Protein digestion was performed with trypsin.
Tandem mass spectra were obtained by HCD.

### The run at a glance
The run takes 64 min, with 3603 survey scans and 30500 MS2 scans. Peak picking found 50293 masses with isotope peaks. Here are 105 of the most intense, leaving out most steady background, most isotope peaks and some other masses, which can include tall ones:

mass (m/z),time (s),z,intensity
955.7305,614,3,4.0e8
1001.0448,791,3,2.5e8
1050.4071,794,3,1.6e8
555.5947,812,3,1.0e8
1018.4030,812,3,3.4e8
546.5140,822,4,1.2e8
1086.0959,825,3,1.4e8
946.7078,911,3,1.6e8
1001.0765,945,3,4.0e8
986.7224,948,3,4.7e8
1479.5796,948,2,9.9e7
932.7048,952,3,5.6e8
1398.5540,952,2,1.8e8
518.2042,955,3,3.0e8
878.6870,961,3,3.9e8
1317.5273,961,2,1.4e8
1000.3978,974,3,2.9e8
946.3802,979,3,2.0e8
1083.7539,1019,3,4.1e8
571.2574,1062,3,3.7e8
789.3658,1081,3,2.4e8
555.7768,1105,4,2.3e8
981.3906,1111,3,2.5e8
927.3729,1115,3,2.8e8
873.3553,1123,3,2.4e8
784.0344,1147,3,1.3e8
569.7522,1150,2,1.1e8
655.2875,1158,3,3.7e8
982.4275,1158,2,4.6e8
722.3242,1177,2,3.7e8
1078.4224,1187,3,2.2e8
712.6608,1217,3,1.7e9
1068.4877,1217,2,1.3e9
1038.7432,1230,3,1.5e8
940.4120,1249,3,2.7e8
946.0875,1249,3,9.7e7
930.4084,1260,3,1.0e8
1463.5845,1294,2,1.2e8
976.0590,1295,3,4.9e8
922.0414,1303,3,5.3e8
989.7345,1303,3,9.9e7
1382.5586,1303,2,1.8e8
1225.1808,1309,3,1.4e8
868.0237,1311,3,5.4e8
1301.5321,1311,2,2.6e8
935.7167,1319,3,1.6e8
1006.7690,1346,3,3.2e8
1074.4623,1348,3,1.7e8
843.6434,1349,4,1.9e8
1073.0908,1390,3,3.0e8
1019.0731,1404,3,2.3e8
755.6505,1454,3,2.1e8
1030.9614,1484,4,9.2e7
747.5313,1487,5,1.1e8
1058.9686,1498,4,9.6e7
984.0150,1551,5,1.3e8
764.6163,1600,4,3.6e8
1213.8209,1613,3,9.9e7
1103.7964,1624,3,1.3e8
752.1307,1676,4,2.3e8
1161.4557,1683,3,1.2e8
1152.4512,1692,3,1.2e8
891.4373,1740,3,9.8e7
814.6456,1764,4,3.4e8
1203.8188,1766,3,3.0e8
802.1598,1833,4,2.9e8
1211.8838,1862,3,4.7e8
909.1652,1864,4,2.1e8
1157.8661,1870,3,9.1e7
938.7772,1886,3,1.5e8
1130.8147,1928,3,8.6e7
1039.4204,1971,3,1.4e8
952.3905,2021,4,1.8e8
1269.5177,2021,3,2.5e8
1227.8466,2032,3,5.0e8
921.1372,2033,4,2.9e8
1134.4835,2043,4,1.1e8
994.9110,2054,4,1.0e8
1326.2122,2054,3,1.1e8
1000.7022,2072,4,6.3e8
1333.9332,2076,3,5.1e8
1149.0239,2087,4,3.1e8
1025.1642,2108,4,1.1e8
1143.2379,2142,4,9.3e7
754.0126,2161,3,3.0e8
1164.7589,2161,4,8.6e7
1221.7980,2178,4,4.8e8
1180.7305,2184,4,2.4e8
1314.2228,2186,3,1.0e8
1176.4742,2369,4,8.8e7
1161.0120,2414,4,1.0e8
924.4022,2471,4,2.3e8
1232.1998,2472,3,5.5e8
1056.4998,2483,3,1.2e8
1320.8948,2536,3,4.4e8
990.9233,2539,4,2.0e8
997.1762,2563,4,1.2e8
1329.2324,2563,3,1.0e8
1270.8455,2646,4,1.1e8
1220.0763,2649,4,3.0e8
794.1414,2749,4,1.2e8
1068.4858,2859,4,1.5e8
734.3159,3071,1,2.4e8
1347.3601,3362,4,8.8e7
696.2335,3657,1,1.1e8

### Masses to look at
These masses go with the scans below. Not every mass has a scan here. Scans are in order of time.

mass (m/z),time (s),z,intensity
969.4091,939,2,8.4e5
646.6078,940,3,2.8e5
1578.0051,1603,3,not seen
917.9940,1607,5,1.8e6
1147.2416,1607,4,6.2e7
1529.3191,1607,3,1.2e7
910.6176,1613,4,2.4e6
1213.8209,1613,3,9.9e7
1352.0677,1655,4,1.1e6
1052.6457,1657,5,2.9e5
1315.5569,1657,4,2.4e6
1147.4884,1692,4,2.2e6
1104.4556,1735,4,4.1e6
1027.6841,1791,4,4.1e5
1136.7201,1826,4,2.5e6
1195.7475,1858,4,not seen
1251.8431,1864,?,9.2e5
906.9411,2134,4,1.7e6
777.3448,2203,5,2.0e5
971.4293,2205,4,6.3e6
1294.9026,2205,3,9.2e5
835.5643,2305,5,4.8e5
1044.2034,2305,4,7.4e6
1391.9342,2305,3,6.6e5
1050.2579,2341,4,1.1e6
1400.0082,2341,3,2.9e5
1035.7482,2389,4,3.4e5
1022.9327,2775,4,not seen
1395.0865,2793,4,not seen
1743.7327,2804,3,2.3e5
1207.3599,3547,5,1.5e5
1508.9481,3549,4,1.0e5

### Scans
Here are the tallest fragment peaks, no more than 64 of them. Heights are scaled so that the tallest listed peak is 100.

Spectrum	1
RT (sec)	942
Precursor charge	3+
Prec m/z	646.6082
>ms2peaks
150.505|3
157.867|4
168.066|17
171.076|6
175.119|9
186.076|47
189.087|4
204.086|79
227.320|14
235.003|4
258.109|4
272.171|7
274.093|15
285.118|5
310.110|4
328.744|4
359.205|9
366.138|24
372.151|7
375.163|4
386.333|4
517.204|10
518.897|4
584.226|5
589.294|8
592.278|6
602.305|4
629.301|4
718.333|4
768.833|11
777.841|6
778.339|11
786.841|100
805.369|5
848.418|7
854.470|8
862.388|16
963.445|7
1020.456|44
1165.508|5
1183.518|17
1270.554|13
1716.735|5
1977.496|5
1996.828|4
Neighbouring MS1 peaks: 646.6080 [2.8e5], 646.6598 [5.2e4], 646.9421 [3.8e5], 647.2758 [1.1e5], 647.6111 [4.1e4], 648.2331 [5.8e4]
Leading candidate: GGSTSYGTGSETESPR plus O-linked sugar of composition HexNAc1Hex1 (+365.132 Da), site not determined (0.90)
Peak identities: 175.12: y(1), 272.17: y(2), 359.21: y(3), 589.29: y(5), 718.33: y(6), 805.37: y(7), 862.39: y(8), 963.45: y(9), 1020.46: y(10), 1183.52: y(11), 1270.55: y(12), 1165.51: y(11)-18, 285.12: b(4)-18, 372.15: b(5)-18, 168.07: oxonium HexNAc-2H2O, 186.08: oxonium HexNAc-H2O, 204.09: oxonium HexNAc, 366.14: oxonium HexHexNAc, 786.84: Y0^2, 171.08: int. ST-18, 189.09: int. ST

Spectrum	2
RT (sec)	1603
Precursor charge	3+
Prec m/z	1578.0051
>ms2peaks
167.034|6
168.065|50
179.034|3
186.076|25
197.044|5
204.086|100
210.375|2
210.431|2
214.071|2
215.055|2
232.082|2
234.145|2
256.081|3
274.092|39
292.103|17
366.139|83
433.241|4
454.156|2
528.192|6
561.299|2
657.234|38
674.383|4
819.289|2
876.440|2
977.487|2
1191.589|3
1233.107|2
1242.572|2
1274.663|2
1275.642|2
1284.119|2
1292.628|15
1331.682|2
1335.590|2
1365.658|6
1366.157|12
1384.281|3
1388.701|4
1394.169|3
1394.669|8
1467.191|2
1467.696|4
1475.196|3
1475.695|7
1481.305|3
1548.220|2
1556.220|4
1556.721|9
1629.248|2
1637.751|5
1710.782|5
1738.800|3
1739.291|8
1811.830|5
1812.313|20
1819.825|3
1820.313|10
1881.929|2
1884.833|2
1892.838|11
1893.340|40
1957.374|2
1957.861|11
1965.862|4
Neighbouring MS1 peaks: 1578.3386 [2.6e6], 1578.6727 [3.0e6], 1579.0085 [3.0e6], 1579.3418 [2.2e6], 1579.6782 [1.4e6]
Leading candidate: NN[Glycan:HexNAc4Hex5Fuc1NeuAc2]ATVHEQVGGPSLTSDLQAQSK (0.90)
Peak identities: 234.15: y(2), 433.24: y(4), 561.30: y(5), 674.38: y(6), 876.44: y(8), 977.49: y(9), 1274.66: y(12), 1331.68: y(13), 1388.70: y(14), 1881.93: y(18), 168.07: oxonium HexNAc-2H2O, 186.08: oxonium HexNAc-H2O, 204.09: oxonium HexNAc, 274.09: oxonium NeuAc-H2O, 292.10: oxonium NeuAc, 366.14: oxonium HexHexNAc, 528.19: oxonium Hex2HexNAc, 657.23: oxonium HexHexNAcNeuAc, 1292.63: Y1^2, 1365.66: Y1+Fuc^2, 1394.17: Y2^2, 1467.19: Y2+Fuc^2, 1475.20: Y3^2, 1556.22: Y4^2, 1366.16: Y1+Fuc^2 13C, 1394.67: Y2^2 13C, 1467.70: Y2+Fuc^2 13C, 1475.70: Y3^2 13C, 1556.72: Y4^2 13C

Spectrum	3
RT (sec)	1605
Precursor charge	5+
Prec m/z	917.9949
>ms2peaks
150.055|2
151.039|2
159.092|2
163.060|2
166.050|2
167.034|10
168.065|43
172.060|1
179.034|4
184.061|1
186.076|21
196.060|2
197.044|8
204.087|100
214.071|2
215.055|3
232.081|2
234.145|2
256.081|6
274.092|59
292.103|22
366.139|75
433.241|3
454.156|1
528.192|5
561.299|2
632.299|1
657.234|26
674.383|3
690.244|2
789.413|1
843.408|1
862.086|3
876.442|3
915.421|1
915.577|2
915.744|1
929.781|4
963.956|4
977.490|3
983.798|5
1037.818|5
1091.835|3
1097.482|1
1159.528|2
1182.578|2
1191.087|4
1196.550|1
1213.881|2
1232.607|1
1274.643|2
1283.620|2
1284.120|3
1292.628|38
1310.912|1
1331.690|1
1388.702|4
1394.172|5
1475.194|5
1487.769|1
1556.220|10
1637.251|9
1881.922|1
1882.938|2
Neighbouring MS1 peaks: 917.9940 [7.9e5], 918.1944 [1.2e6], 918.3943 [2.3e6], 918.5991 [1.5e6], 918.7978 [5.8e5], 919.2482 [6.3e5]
Leading candidate: NN[Glycan:HexNAc4Hex5NeuAc2]ATVHEQVGGPSLTSDLQAQSK (0.90)
Peak identities: 234.15: y(2), 433.24: y(4), 561.30: y(5), 674.38: y(6), 789.41: y(7), 876.44: y(8), 977.49: y(9), 1331.69: y(13), 1388.70: y(14), 1487.77: y(15), 1881.92: y(18), 168.07: oxonium HexNAc-2H2O, 186.08: oxonium HexNAc-H2O, 204.09: oxonium HexNAc, 274.09: oxonium NeuAc-H2O, 292.10: oxonium NeuAc, 366.14: oxonium HexHexNAc, 528.19: oxonium Hex2HexNAc, 657.23: oxonium HexHexNAcNeuAc, 862.09: Y1^3, 929.78: Y2^3, 983.80: Y3^3, 1037.82: Y4^3, 1091.84: Y5^3, 1191.09: Y0^2, 1292.63: Y1^2, 1394.17: Y2^2, 1475.19: Y3^2, 1556.22: Y4^2, 1637.25: Y5^2, 1882.94: y(18) 13C

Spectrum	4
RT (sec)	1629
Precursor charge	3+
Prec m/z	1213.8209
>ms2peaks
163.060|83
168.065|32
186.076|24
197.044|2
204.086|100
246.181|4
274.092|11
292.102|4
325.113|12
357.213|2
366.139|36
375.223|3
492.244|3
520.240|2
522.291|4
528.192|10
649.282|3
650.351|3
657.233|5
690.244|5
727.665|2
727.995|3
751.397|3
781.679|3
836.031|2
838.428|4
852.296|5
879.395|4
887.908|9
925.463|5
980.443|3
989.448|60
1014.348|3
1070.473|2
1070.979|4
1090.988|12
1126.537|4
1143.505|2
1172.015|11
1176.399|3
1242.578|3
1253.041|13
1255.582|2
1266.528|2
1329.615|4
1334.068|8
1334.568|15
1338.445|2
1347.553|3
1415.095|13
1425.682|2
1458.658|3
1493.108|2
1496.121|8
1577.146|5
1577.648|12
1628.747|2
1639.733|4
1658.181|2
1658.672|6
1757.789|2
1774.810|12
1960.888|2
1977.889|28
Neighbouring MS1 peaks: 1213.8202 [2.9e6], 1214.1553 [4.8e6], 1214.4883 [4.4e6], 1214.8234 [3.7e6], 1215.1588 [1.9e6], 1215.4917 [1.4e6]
Leading candidate: FSDGLESNSSTQFEVK plus an N-glycan near 1865 Da; its composition is open (0.90)
Peak identities: 246.18: y(2), 375.22: y(3), 522.29: y(4), 650.35: y(5), 751.40: y(6), 838.43: y(7), 925.46: y(8), 1126.54: y(10), 1255.58: y(11), 1425.68: y(13), 520.24: b(5), 649.28: b(6), 357.21: y(3)-18, 492.24: a(5), 168.07: oxonium HexNAc-2H2O, 186.08: oxonium HexNAc-H2O, 204.09: oxonium HexNAc, 366.14: oxonium HexHexNAc, 528.19: oxonium Hex2HexNAc, 727.67: Y2^3, 781.68: Y3^3, 887.91: Y0^2, 989.45: Y1^2, 1090.99: Y2^2, 1172.02: Y3^2, 1253.04: Y4^2, 1334.07: Y5^2, 1774.81: Y0, 1977.89: Y1, 728.00: Y2^3 13C, 1334.57: Y5^2 13C

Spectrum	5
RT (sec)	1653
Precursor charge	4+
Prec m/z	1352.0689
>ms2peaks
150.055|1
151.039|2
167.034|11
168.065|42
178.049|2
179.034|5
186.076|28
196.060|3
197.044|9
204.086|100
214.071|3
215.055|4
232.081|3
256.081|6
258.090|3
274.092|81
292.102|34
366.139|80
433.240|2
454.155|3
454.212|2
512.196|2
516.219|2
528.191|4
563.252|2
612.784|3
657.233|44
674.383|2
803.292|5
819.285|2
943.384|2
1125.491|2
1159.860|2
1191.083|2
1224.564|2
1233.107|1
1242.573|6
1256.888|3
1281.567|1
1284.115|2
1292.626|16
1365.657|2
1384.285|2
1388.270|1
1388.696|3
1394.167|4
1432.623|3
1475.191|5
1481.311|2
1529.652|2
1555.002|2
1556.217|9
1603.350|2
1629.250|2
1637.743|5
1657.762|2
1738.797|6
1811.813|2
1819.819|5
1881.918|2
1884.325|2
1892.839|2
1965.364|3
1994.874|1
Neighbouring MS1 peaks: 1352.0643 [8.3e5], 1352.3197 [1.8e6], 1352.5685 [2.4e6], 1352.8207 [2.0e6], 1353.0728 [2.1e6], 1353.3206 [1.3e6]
Leading candidate: unassigned

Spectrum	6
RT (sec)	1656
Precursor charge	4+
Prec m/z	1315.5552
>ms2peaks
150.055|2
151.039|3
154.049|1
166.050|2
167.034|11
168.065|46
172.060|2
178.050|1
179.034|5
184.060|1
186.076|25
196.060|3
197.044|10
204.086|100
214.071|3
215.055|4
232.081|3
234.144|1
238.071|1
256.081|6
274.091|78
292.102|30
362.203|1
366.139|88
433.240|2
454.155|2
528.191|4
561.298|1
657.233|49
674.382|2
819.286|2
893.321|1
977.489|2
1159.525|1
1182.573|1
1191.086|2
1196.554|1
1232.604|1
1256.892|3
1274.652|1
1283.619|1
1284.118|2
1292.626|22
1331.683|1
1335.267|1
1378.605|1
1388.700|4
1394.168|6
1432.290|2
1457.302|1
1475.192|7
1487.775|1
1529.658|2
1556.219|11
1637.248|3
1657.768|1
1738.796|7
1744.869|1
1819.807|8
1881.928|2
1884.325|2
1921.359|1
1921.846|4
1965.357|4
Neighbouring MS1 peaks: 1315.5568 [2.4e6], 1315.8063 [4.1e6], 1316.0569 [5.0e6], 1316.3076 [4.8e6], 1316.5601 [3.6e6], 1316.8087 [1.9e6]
Leading candidate: NNATVHEQVGGPSLTSDLQAQSK with an N-glycan of about 2878 Da, composition not settled (0.90)
Peak identities: 234.14: y(2), 362.20: y(3), 433.24: y(4), 561.30: y(5), 674.38: y(6), 977.49: y(9), 1274.65: y(12), 1331.68: y(13), 1388.70: y(14), 1487.78: y(15), 1744.87: y(17), 1881.93: y(18), 168.07: oxonium HexNAc-2H2O, 186.08: oxonium HexNAc-H2O, 204.09: oxonium HexNAc, 274.09: oxonium NeuAc-H2O, 292.10: oxonium NeuAc, 366.14: oxonium HexHexNAc, 528.19: oxonium Hex2HexNAc, 657.23: oxonium HexHexNAcNeuAc, 1191.09: Y0^2, 1292.63: Y1^2, 1394.17: Y2^2, 1475.19: Y3^2, 1556.22: Y4^2, 1637.25: Y5^2

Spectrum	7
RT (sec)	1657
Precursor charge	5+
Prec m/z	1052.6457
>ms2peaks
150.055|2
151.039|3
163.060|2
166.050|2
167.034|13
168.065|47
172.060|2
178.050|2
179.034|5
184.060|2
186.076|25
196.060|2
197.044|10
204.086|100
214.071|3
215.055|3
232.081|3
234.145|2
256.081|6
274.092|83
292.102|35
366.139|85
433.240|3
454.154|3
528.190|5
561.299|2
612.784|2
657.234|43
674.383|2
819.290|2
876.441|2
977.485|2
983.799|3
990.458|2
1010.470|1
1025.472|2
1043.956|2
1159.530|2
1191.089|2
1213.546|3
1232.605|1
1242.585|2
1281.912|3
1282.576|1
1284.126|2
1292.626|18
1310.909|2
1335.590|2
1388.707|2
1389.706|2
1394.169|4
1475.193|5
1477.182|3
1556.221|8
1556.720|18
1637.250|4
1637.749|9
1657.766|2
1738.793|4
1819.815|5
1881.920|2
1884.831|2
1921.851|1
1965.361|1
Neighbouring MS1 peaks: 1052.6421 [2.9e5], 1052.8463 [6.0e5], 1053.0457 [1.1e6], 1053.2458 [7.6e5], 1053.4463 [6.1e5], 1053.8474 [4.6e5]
Leading candidate: NNATVHEQVGGPSLTSDLQAQSK with an N-glycan of about 2878 Da, composition not settled (0.90)
Peak identities: 234.15: y(2), 433.24: y(4), 561.30: y(5), 674.38: y(6), 876.44: y(8), 977.49: y(9), 1388.71: y(14), 1881.92: y(18), 168.07: oxonium HexNAc-2H2O, 186.08: oxonium HexNAc-H2O, 204.09: oxonium HexNAc, 274.09: oxonium NeuAc-H2O, 292.10: oxonium NeuAc, 366.14: oxonium HexHexNAc, 528.19: oxonium Hex2HexNAc, 657.23: oxonium HexHexNAcNeuAc, 983.80: Y3^3, 1191.09: Y0^2, 1292.63: Y1^2, 1394.17: Y2^2, 1475.19: Y3^2, 1556.22: Y4^2, 1637.25: Y5^2, 1389.71: y(14) 13C, 1556.72: Y4^2 13C, 1637.75: Y5^2 13C

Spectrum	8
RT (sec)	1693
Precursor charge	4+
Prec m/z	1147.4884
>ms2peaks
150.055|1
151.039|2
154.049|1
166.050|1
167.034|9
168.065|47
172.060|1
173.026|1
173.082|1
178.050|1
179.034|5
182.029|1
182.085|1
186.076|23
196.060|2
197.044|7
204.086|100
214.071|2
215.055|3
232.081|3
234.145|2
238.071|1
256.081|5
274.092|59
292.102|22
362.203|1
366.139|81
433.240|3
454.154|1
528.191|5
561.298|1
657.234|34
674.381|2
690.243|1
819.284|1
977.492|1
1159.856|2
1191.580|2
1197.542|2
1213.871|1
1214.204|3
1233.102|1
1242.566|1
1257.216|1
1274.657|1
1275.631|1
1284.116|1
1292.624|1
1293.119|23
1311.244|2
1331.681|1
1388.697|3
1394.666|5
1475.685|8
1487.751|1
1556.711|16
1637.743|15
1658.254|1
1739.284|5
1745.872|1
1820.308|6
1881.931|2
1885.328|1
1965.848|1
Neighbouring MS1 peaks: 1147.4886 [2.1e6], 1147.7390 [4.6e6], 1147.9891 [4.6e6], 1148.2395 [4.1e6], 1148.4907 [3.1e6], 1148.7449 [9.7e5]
Leading candidate: no reliable match

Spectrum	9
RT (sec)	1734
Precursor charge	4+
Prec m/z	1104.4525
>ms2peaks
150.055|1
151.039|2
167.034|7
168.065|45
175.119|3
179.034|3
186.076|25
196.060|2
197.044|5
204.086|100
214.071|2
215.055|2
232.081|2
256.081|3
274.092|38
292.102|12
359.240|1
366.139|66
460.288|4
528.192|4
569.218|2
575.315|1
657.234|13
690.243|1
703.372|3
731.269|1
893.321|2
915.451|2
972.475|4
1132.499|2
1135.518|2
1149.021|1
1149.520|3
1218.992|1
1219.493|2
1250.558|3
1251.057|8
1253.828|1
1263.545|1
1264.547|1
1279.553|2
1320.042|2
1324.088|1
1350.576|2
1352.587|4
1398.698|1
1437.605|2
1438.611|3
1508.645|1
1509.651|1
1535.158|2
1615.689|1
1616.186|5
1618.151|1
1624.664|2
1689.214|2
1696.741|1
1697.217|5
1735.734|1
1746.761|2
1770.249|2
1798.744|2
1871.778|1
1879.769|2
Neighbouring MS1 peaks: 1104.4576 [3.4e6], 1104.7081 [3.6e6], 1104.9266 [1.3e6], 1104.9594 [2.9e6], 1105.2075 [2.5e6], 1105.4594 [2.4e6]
Leading candidate: no peptide assigned

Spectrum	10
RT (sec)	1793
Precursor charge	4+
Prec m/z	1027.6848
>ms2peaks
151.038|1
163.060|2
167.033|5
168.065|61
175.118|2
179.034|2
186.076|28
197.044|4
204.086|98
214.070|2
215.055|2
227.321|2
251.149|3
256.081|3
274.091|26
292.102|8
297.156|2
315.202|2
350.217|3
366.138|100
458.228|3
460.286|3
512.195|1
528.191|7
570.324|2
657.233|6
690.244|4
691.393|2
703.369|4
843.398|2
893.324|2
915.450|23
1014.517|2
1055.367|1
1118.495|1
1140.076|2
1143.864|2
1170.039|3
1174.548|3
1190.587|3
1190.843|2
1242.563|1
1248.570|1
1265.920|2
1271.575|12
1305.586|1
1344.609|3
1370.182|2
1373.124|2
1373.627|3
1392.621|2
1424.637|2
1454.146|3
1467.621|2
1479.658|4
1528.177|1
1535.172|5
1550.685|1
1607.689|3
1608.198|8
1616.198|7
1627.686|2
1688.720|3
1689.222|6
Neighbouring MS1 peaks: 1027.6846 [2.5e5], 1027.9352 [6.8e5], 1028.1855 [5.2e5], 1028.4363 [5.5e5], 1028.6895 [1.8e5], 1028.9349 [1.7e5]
Leading candidate: GLTFQQNASSMC[Carbamidomethyl]VPDQDTAIR carrying about 1769 Da of N-glycan of unsettled composition (0.90)
Peak identities: 175.12: y(1), 460.29: y(4), 703.37: y(6), 915.45: y(8), 458.23: y(8)^2, 1014.52: y(9), 1174.55: y(10), 1305.59: y(11), 1392.62: y(12), 1479.66: y(13), 1550.69: y(14), 1424.64: b(13), 843.40: b(8)-17, 168.07: oxonium HexNAc-2H2O, 186.08: oxonium HexNAc-H2O, 204.09: oxonium HexNAc, 366.14: oxonium HexHexNAc, 512.20: oxonium HexHexNAcFuc, 528.19: oxonium Hex2HexNAc, 1170.04: Y0^2, 1271.58: Y1^2, 1344.61: Y1+Fuc^2, 1373.12: Y2^2, 1454.15: Y3^2, 1535.17: Y4^2, 1616.20: Y5^2, 1373.63: Y2^2 13C

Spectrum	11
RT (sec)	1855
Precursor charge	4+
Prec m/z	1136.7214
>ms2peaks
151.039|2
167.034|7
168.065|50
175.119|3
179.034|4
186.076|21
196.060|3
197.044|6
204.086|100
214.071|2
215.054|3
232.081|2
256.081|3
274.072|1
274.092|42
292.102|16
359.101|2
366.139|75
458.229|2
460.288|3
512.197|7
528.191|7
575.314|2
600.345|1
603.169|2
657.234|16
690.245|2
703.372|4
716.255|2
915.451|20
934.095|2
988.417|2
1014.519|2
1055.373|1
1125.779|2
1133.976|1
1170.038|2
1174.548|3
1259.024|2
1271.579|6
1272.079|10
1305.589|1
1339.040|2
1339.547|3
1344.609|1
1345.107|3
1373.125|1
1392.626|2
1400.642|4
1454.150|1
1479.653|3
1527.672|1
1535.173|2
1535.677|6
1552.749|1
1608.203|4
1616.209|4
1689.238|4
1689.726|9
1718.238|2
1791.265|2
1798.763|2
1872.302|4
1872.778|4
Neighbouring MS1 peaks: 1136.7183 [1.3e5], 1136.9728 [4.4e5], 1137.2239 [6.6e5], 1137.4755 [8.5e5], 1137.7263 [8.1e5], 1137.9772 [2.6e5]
Leading candidate: GLTFQQNASSMC[Carbamidomethyl]VPDQDTAIR, glycosylated (about 2205 Da of glycan, composition uncertain) (0.90)
Peak identities: 175.12: y(1), 460.29: y(4), 575.31: y(5), 703.37: y(6), 915.45: y(8), 458.23: y(8)^2, 1014.52: y(9), 1174.55: y(10), 1305.59: y(11), 1392.63: y(12), 1479.65: y(13), 168.07: oxonium HexNAc-2H2O, 186.08: oxonium HexNAc-H2O, 204.09: oxonium HexNAc, 274.09: oxonium NeuAc-H2O, 292.10: oxonium NeuAc, 366.14: oxonium HexHexNAc, 528.19: oxonium Hex2HexNAc, 657.23: oxonium HexHexNAcNeuAc, 1170.04: Y0^2, 1271.58: Y1^2, 1373.13: Y2^2, 1454.15: Y3^2, 1535.17: Y4^2, 1616.21: Y5^2, 1272.08: Y1^2 13C, 1535.68: Y4^2 13C

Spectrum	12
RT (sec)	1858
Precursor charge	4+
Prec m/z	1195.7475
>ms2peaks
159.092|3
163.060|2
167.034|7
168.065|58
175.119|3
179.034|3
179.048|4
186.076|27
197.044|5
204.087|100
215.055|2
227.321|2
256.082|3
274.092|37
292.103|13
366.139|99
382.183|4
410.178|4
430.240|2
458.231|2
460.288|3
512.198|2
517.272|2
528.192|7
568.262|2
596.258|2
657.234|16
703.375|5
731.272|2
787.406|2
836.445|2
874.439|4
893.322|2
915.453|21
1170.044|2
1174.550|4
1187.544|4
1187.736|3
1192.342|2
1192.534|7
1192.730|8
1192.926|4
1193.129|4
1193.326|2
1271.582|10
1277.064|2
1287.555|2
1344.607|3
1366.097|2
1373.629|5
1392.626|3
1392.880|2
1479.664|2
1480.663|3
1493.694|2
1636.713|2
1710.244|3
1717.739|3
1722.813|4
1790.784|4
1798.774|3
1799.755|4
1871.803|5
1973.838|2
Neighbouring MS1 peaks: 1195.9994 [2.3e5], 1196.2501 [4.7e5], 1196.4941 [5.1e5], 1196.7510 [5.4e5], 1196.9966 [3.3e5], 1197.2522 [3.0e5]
Leading candidate: GLTFQQNASSMC[Carbamidomethyl]VPDQDTAIR plus an N-glycan near 2441 Da; its composition is open (0.90)
Peak identities: 175.12: y(1), 460.29: y(4), 703.38: y(6), 915.45: y(8), 458.23: y(8)^2, 1174.55: y(10), 1392.63: y(12), 1479.66: y(13), 1636.71: b(15), 168.07: oxonium HexNAc-2H2O, 186.08: oxonium HexNAc-H2O, 204.09: oxonium HexNAc, 274.09: oxonium NeuAc-H2O, 292.10: oxonium NeuAc, 366.14: oxonium HexHexNAc, 528.19: oxonium Hex2HexNAc, 657.23: oxonium HexHexNAcNeuAc, 1170.04: Y0^2, 1271.58: Y1^2, 1480.66: y(13) 13C

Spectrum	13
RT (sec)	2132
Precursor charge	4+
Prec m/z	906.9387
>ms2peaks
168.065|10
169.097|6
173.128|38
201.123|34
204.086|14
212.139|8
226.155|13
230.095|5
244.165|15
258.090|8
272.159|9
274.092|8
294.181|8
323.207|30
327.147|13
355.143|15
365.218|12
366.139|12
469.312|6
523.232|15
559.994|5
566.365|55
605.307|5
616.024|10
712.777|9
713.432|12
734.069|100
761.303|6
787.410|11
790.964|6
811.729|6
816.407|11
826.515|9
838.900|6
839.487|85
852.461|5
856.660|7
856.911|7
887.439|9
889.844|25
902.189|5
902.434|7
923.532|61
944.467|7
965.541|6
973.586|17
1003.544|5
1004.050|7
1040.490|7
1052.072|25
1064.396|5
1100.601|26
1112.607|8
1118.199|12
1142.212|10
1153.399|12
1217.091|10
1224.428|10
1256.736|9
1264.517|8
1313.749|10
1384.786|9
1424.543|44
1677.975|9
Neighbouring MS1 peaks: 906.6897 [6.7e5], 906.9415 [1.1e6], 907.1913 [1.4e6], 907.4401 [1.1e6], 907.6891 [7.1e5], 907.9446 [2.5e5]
Leading candidate: RVESKY[Phospho]GPPC[Carbamidomethyl]PSC[Carbamidomethyl]PAPEFLGGPSVFLFPPKPK isolated at M+2 (0.65); alternatively RVES[Phospho]KYGPPC[Carbamidomethyl]PSC[Carbamidomethyl]PAPEFLGGPSVFLFPPKPK isolated at M+2 (0.15); alternatively RVESKYGPPC[Carbamidomethyl]PS[Phospho]C[Carbamidomethyl]PAPEFLGGPSVFLFPPKPK isolated at M+2 (0.10)
The fragments leave the site open.
Peak identities, assuming the first: 244.17: y(2), 469.31: y(4), 566.37: y(5), 713.43: y(6), 826.52: y(7), 973.59: y(8), 1256.74: y(11), 1313.75: y(12), 226.16: y(2)-18, 1004.05: y(19)-18^2, 902.19: p-17^4, 902.43: p-17^4 13C

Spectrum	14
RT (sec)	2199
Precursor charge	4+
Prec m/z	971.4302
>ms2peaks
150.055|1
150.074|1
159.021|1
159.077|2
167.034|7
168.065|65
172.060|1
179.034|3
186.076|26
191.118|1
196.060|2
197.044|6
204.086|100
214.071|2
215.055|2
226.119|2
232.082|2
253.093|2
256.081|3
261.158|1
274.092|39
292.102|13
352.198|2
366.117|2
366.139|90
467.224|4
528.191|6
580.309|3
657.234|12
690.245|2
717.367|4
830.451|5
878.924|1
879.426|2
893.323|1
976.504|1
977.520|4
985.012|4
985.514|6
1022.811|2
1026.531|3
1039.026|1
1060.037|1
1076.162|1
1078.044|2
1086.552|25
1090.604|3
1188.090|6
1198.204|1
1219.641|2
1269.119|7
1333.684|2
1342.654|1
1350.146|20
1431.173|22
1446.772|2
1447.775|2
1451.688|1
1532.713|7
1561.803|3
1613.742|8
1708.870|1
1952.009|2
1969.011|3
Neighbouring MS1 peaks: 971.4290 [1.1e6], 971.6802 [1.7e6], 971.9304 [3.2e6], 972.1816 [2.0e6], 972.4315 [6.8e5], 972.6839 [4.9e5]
Leading candidate: TIHDLHLFIENIDFN[Glycan:HexNAc4Hex5NeuAc1]K (0.90)
Peak identities: 261.16: y(2), 879.43: y(7), 352.20: b(3), 467.22: b(4), 580.31: b(5), 717.37: b(6), 830.45: b(7), 977.52: b(8), 1090.60: b(9), 1219.64: b(10), 1333.68: b(11), 1446.77: b(12), 1561.80: b(13), 1708.87: b(14), 168.07: oxonium HexNAc-2H2O, 186.08: oxonium HexNAc-H2O, 204.09: oxonium HexNAc, 274.09: oxonium NeuAc-H2O, 292.10: oxonium NeuAc, 366.14: oxonium HexHexNAc, 528.19: oxonium Hex2HexNAc, 657.23: oxonium HexHexNAcNeuAc, 985.01: Y0^2, 1086.55: Y1^2, 1188.09: Y2^2, 1269.12: Y3^2, 1350.15: Y4^2, 1431.17: Y5^2, 1969.01: Y0, 253.09: int. HD, 985.51: Y0^2 13C, 1447.78: b(12) 13C

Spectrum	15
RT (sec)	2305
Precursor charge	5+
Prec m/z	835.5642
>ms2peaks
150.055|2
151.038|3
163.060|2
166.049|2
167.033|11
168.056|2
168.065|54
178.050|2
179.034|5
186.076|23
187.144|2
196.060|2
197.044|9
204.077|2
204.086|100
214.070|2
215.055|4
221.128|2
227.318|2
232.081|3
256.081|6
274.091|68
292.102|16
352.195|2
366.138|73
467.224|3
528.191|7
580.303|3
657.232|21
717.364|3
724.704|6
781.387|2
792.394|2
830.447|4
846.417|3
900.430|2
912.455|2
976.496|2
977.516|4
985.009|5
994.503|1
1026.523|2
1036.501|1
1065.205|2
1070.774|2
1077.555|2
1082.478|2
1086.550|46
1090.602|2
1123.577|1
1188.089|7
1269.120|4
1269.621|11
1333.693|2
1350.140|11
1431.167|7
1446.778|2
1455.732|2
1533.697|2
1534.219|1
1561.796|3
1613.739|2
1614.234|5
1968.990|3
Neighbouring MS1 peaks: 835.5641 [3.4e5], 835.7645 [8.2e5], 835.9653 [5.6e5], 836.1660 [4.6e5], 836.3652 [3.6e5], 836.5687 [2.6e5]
Leading candidate: TIHDLHLFIENIDFNK plus an N-glycan near 2205 Da; its composition is open (0.90)
Peak identities: 352.20: b(3), 467.22: b(4), 580.30: b(5), 717.36: b(6), 830.45: b(7), 977.52: b(8), 1090.60: b(9), 1333.69: b(11), 1446.78: b(12), 1561.80: b(13), 846.42: b(14)-17^2, 187.14: a(2), 168.07: oxonium HexNAc-2H2O, 186.08: oxonium HexNAc-H2O, 204.09: oxonium HexNAc, 274.09: oxonium NeuAc-H2O, 292.10: oxonium NeuAc, 366.14: oxonium HexHexNAc, 528.19: oxonium Hex2HexNAc, 657.23: oxonium HexHexNAcNeuAc, 724.70: Y1^3, 792.39: Y2^3, 900.43: Y4^3, 985.01: Y0^2, 1086.55: Y1^2, 1188.09: Y2^2, 1269.12: Y3^2, 1350.14: Y4^2, 1431.17: Y5^2, 1968.99: Y0

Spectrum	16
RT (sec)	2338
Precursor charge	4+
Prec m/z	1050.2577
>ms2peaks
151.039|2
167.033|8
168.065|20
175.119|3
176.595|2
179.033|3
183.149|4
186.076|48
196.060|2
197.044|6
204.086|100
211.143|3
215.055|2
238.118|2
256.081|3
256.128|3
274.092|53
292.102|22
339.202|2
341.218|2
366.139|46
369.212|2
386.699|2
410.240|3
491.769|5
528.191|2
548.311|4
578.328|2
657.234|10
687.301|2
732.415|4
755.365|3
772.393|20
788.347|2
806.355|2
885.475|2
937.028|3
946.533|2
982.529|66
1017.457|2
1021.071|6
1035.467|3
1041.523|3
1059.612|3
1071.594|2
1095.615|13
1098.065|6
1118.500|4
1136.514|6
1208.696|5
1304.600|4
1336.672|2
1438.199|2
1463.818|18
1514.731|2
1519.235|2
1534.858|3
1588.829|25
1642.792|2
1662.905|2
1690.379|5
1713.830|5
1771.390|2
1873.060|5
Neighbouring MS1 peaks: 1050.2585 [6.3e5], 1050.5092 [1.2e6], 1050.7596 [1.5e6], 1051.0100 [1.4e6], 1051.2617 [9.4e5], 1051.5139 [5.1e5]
Leading candidate: IEETTMTTQTPAPIQAPSAILPLPGQSVER, carrying O-linked sugar of composition HexNAc2Hex2NeuAc1 (+1021.360 Da) at an undetermined site (0.90)
Peak identities: 175.12: y(1), 772.39: y(7), 386.70: y(7)^2, 885.48: y(8), 982.53: y(9), 491.77: y(9)^2, 1095.62: y(10), 548.31: y(10)^2, 1208.70: y(11), 1463.82: y(14), 732.42: y(14)^2, 1534.86: y(15), 1662.91: y(16), 1873.06: y(18), 937.03: y(18)^2, 1021.07: y(20)^2, 1071.59: y(21)^2, 806.36: b(7), 1035.47: b(9), 1136.51: b(10), 1304.60: b(12), 1514.73: b(14), 1642.79: b(15), 1713.83: b(16), 755.37: y(7)-17, 687.30: b(6)-18, 788.35: b(7)-18, 1017.46: b(9)-18, 1118.50: b(10)-18, 168.07: oxonium HexNAc-2H2O, 186.08: oxonium HexNAc-H2O, 204.09: oxonium HexNAc, 274.09: oxonium NeuAc-H2O, 292.10: oxonium NeuAc, 366.14: oxonium HexHexNAc, 528.19: oxonium Hex2HexNAc, 657.23: oxonium HexHexNAcNeuAc, 1588.83: Y0^2, 1690.38: Y1^2, 183.15: int. PI-28, 211.14: int. PI, 238.12: int. APS-18, 256.13: int. APS, 339.20: int. PIQ, 369.21: int. PSAI, 410.24: int. APIQ, 578.33: int. PAPIQA

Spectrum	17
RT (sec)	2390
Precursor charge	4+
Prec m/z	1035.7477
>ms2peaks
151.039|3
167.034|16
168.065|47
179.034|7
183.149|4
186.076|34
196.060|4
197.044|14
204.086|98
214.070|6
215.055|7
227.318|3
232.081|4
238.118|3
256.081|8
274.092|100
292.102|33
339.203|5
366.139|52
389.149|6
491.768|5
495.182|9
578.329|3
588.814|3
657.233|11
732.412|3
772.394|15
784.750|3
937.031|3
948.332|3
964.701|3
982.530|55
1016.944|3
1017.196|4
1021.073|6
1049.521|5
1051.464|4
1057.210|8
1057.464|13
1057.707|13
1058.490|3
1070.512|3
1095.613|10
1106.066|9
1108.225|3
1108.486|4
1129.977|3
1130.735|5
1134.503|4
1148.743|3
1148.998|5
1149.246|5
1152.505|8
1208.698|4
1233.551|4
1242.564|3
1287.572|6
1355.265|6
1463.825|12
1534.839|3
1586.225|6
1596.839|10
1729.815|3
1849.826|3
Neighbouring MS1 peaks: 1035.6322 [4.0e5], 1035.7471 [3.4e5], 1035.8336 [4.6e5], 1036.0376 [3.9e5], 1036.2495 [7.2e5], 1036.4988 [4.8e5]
Leading candidate: unassigned

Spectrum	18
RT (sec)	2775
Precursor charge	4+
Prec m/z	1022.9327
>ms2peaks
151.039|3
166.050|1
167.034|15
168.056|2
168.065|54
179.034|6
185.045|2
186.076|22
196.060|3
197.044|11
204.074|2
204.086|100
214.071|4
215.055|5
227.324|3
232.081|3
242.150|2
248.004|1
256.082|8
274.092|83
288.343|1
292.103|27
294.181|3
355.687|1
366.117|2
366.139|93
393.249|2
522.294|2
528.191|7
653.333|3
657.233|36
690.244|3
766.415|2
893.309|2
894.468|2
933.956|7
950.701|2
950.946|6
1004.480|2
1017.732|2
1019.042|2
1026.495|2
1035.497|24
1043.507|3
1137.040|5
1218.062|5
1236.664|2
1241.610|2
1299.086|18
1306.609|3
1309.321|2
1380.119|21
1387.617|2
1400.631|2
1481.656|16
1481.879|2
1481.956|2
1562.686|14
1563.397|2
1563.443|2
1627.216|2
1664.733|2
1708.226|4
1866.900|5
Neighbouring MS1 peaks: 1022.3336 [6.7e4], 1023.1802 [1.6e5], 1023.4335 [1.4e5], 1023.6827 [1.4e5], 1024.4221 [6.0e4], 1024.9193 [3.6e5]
Leading candidate: LGAC[Carbamidomethyl]NDTLQQLMEVFK carrying about 2222 Da of N-glycan of unsettled composition (0.90)
Peak identities: 294.18: y(2), 393.25: y(3), 522.29: y(4), 653.33: y(5), 766.42: y(6), 894.47: y(7), 1236.66: y(10), 242.15: b(3), 168.07: oxonium HexNAc-2H2O, 186.08: oxonium HexNAc-H2O, 204.09: oxonium HexNAc, 274.09: oxonium NeuAc-H2O, 292.10: oxonium NeuAc, 366.14: oxonium HexHexNAc, 528.19: oxonium Hex2HexNAc, 657.23: oxonium HexHexNAcNeuAc, 933.96: Y0^2, 1035.50: Y1^2, 1137.04: Y2^2, 1218.06: Y3^2, 1299.09: Y4^2, 1380.12: Y5^2, 1866.90: Y0

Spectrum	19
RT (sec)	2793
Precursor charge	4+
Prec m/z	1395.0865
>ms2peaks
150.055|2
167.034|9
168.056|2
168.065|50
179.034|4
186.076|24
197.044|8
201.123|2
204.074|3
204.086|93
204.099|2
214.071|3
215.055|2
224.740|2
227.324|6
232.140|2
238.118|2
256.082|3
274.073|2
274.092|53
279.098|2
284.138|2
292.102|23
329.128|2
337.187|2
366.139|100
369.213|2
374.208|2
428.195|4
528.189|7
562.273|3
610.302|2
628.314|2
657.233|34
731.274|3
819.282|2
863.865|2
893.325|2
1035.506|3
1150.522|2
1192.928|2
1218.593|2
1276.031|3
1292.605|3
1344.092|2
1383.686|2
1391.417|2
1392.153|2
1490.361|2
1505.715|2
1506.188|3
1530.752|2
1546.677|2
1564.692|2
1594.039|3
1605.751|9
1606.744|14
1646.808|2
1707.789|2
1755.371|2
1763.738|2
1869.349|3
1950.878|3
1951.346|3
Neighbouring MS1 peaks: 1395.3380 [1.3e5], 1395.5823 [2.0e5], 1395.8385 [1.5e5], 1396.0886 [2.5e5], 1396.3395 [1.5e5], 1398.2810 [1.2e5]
Leading candidate: SIPAC[Carbamidomethyl]VPWSPYLFQPN[Glycan:HexNAc5Hex6NeuAc2]DTC[Carbamidomethyl]IVSGWGR (0.90)
Peak identities: 232.14: y(2), 562.27: y(5), 1035.51: y(9), 1150.52: y(10), 201.12: b(2), 369.21: b(4), 628.31: b(6), 1646.81: b(14), 610.30: b(6)-18, 168.07: oxonium HexNAc-2H2O, 186.08: oxonium HexNAc-H2O, 204.09: oxonium HexNAc, 274.09: oxonium NeuAc-H2O, 292.10: oxonium NeuAc, 366.14: oxonium HexHexNAc, 528.19: oxonium Hex2HexNAc, 657.23: oxonium HexHexNAcNeuAc, 1605.75: Y1^2, 1869.35: Y4^2, 284.14: int. PW, 329.13: int. PAC[Carbamidomethyl], 374.21: int. PYL, 428.20: int. PAC[Carbamidomethyl]V

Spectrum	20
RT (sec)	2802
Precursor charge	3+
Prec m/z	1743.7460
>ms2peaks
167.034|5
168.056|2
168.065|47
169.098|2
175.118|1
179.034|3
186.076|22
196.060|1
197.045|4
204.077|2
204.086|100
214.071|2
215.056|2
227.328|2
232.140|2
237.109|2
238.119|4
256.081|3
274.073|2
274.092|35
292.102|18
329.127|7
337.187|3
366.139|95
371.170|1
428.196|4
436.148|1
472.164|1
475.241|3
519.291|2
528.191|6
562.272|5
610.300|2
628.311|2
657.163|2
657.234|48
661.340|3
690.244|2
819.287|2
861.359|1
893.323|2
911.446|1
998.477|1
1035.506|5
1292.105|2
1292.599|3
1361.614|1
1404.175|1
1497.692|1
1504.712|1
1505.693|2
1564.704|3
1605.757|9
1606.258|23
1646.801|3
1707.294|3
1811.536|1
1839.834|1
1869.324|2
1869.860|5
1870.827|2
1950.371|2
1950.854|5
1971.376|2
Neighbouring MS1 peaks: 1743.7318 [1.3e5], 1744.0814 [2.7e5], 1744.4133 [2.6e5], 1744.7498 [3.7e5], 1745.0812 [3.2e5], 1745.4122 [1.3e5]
Leading candidate: SIPAC[Carbamidomethyl]VPWSPYLFQPNDTC[Carbamidomethyl]IVSGWGR, glycosylated (about 2222 Da of glycan, composition uncertain) (0.90)
Peak identities: 175.12: y(1), 232.14: y(2), 475.24: y(4), 562.27: y(5), 661.34: y(6), 1035.51: y(9), 1361.61: y(12), 628.31: b(6), 911.45: b(8), 998.48: b(9), 1646.80: b(14), 610.30: b(6)-18, 168.07: oxonium HexNAc-2H2O, 186.08: oxonium HexNAc-H2O, 204.09: oxonium HexNAc, 274.09: oxonium NeuAc-H2O, 292.10: oxonium NeuAc, 366.14: oxonium HexHexNAc, 528.19: oxonium Hex2HexNAc, 657.23: oxonium HexHexNAcNeuAc, 1605.76: Y1^2, 1707.29: Y2^2, 1950.37: Y5^2, 169.10: int. PA, 329.13: int. PAC[Carbamidomethyl], 371.17: int. PWS, 428.20: int. PAC[Carbamidomethyl]V, 1606.26: Y1^2 13C

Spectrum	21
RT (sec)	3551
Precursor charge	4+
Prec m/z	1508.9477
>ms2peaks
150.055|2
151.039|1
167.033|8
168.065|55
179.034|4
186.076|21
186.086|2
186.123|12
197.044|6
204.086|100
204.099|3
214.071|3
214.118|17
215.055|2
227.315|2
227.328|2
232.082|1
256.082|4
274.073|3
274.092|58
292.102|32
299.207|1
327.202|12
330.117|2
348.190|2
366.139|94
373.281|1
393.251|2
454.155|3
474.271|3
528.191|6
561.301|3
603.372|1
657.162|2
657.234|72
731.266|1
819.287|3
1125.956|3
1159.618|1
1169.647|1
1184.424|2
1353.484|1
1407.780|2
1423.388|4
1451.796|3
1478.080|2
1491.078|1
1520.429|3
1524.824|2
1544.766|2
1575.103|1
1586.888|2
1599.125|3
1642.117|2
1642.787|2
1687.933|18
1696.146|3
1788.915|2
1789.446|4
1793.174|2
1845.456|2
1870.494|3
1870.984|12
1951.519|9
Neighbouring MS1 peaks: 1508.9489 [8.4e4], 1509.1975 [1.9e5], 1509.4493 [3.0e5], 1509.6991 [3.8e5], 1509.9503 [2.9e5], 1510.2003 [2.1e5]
Leading candidate: NVIFSPLSISTALAFLSLGAHN[Glycan:HexNAc5Hex6NeuAc3]TTLTEILK (0.90)
Peak identities: 373.28: y(3), 603.37: y(5), 1169.65: y(10), 214.12: b(2), 327.20: b(3), 474.27: b(4), 561.30: b(5), 186.12: a(2), 299.21: a(3), 168.07: oxonium HexNAc-2H2O, 186.08: oxonium HexNAc-H2O, 204.09: oxonium HexNAc, 274.09: oxonium NeuAc-H2O, 292.10: oxonium NeuAc, 366.14: oxonium HexHexNAc, 528.19: oxonium Hex2HexNAc, 657.23: oxonium HexHexNAcNeuAc, 1687.93: Y1^2, 1789.45: Y2^2, 1870.49: Y3^2, 1951.52: Y4^2, 348.19: int. IFS, 1870.98: Y3^2 13C

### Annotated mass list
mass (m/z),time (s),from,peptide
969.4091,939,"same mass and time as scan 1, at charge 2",GGSTSYGTGSETESPR with O-linked sugar of composition HexNAc1Hex1 (+365.132 Da) (unlocalised)
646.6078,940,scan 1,GGSTSYGTGSETESPR with O-linked sugar of composition HexNAc1Hex1 (+365.132 Da); the site is not settled
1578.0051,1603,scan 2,NN[Glycan:HexNAc4Hex5Fuc1NeuAc2]ATVHEQVGGPSLTSDLQAQSK
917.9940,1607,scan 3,NN[Glycan:HexNAc4Hex5NeuAc2]ATVHEQVGGPSLTSDLQAQSK
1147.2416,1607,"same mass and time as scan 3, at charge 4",NN[Glycan:HexNAc4Hex5NeuAc2]ATVHEQVGGPSLTSDLQAQSK
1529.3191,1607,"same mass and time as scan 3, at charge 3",NN[Glycan:HexNAc4Hex5NeuAc2]ATVHEQVGGPSLTSDLQAQSK
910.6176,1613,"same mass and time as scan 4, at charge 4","FSDGLESNSSTQFEVK with an N-glycan of about 1865 Da, composition not settled"
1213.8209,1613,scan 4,"FSDGLESNSSTQFEVK with an N-glycan of about 1865 Da, composition not settled"
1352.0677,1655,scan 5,unlabelled
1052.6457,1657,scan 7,NNATVHEQVGGPSLTSDLQAQSK plus an N-glycan near 2878 Da; its composition is open
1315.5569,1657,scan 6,"NNATVHEQVGGPSLTSDLQAQSK, glycosylated (about 2878 Da of glycan, composition uncertain)"
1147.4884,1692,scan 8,unlabelled
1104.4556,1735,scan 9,unlabelled
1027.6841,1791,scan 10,"GLTFQQNASSMC[Carbamidomethyl]VPDQDTAIR with an N-glycan of about 1769 Da, composition not settled"
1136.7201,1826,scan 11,"GLTFQQNASSMC[Carbamidomethyl]VPDQDTAIR, glycosylated (about 2205 Da of glycan, composition uncertain)"
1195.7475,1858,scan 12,GLTFQQNASSMC[Carbamidomethyl]VPDQDTAIR plus an N-glycan near 2441 Da; its composition is open
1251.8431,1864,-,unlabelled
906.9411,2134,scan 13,RVESKY[Phospho]GPPC[Carbamidomethyl]PSC[Carbamidomethyl]PAPEFLGGPSVFLFPPKPK isolated at M+2 (site uncertain)
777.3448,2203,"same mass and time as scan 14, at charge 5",TIHDLHLFIENIDFN[Glycan:HexNAc4Hex5NeuAc1]K
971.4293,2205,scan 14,TIHDLHLFIENIDFN[Glycan:HexNAc4Hex5NeuAc1]K
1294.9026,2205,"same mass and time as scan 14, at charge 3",TIHDLHLFIENIDFN[Glycan:HexNAc4Hex5NeuAc1]K
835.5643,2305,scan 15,TIHDLHLFIENIDFNK plus an N-glycan near 2205 Da; its composition is open
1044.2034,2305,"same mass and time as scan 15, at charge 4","TIHDLHLFIENIDFNK, glycosylated (about 2205 Da of glycan, composition uncertain)"
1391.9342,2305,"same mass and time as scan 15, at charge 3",TIHDLHLFIENIDFNK carrying about 2205 Da of N-glycan of unsettled composition
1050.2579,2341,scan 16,IEETTMTTQTPAPIQAPSAILPLPGQSVER with O-linked sugar of composition HexNAc2Hex2NeuAc1 (+1021.360 Da) (unlocalised)
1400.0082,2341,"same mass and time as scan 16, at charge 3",IEETTMTTQTPAPIQAPSAILPLPGQSVER with O-linked sugar of composition HexNAc2Hex2NeuAc1 (+1021.360 Da); the site is not settled
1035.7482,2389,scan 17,unlabelled
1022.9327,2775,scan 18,LGAC[Carbamidomethyl]NDTLQQLMEVFK carrying about 2222 Da of N-glycan of unsettled composition
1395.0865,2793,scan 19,SIPAC[Carbamidomethyl]VPWSPYLFQPN[Glycan:HexNAc5Hex6NeuAc2]DTC[Carbamidomethyl]IVSGWGR
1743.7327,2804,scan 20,SIPAC[Carbamidomethyl]VPWSPYLFQPNDTC[Carbamidomethyl]IVSGWGR carrying about 2222 Da of N-glycan of unsettled composition
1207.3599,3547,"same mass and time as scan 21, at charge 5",NVIFSPLSISTALAFLSLGAHN[Glycan:HexNAc5Hex6NeuAc3]TTLTEILK
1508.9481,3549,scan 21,NVIFSPLSISTALAFLSLGAHN[Glycan:HexNAc5Hex6NeuAc3]TTLTEILK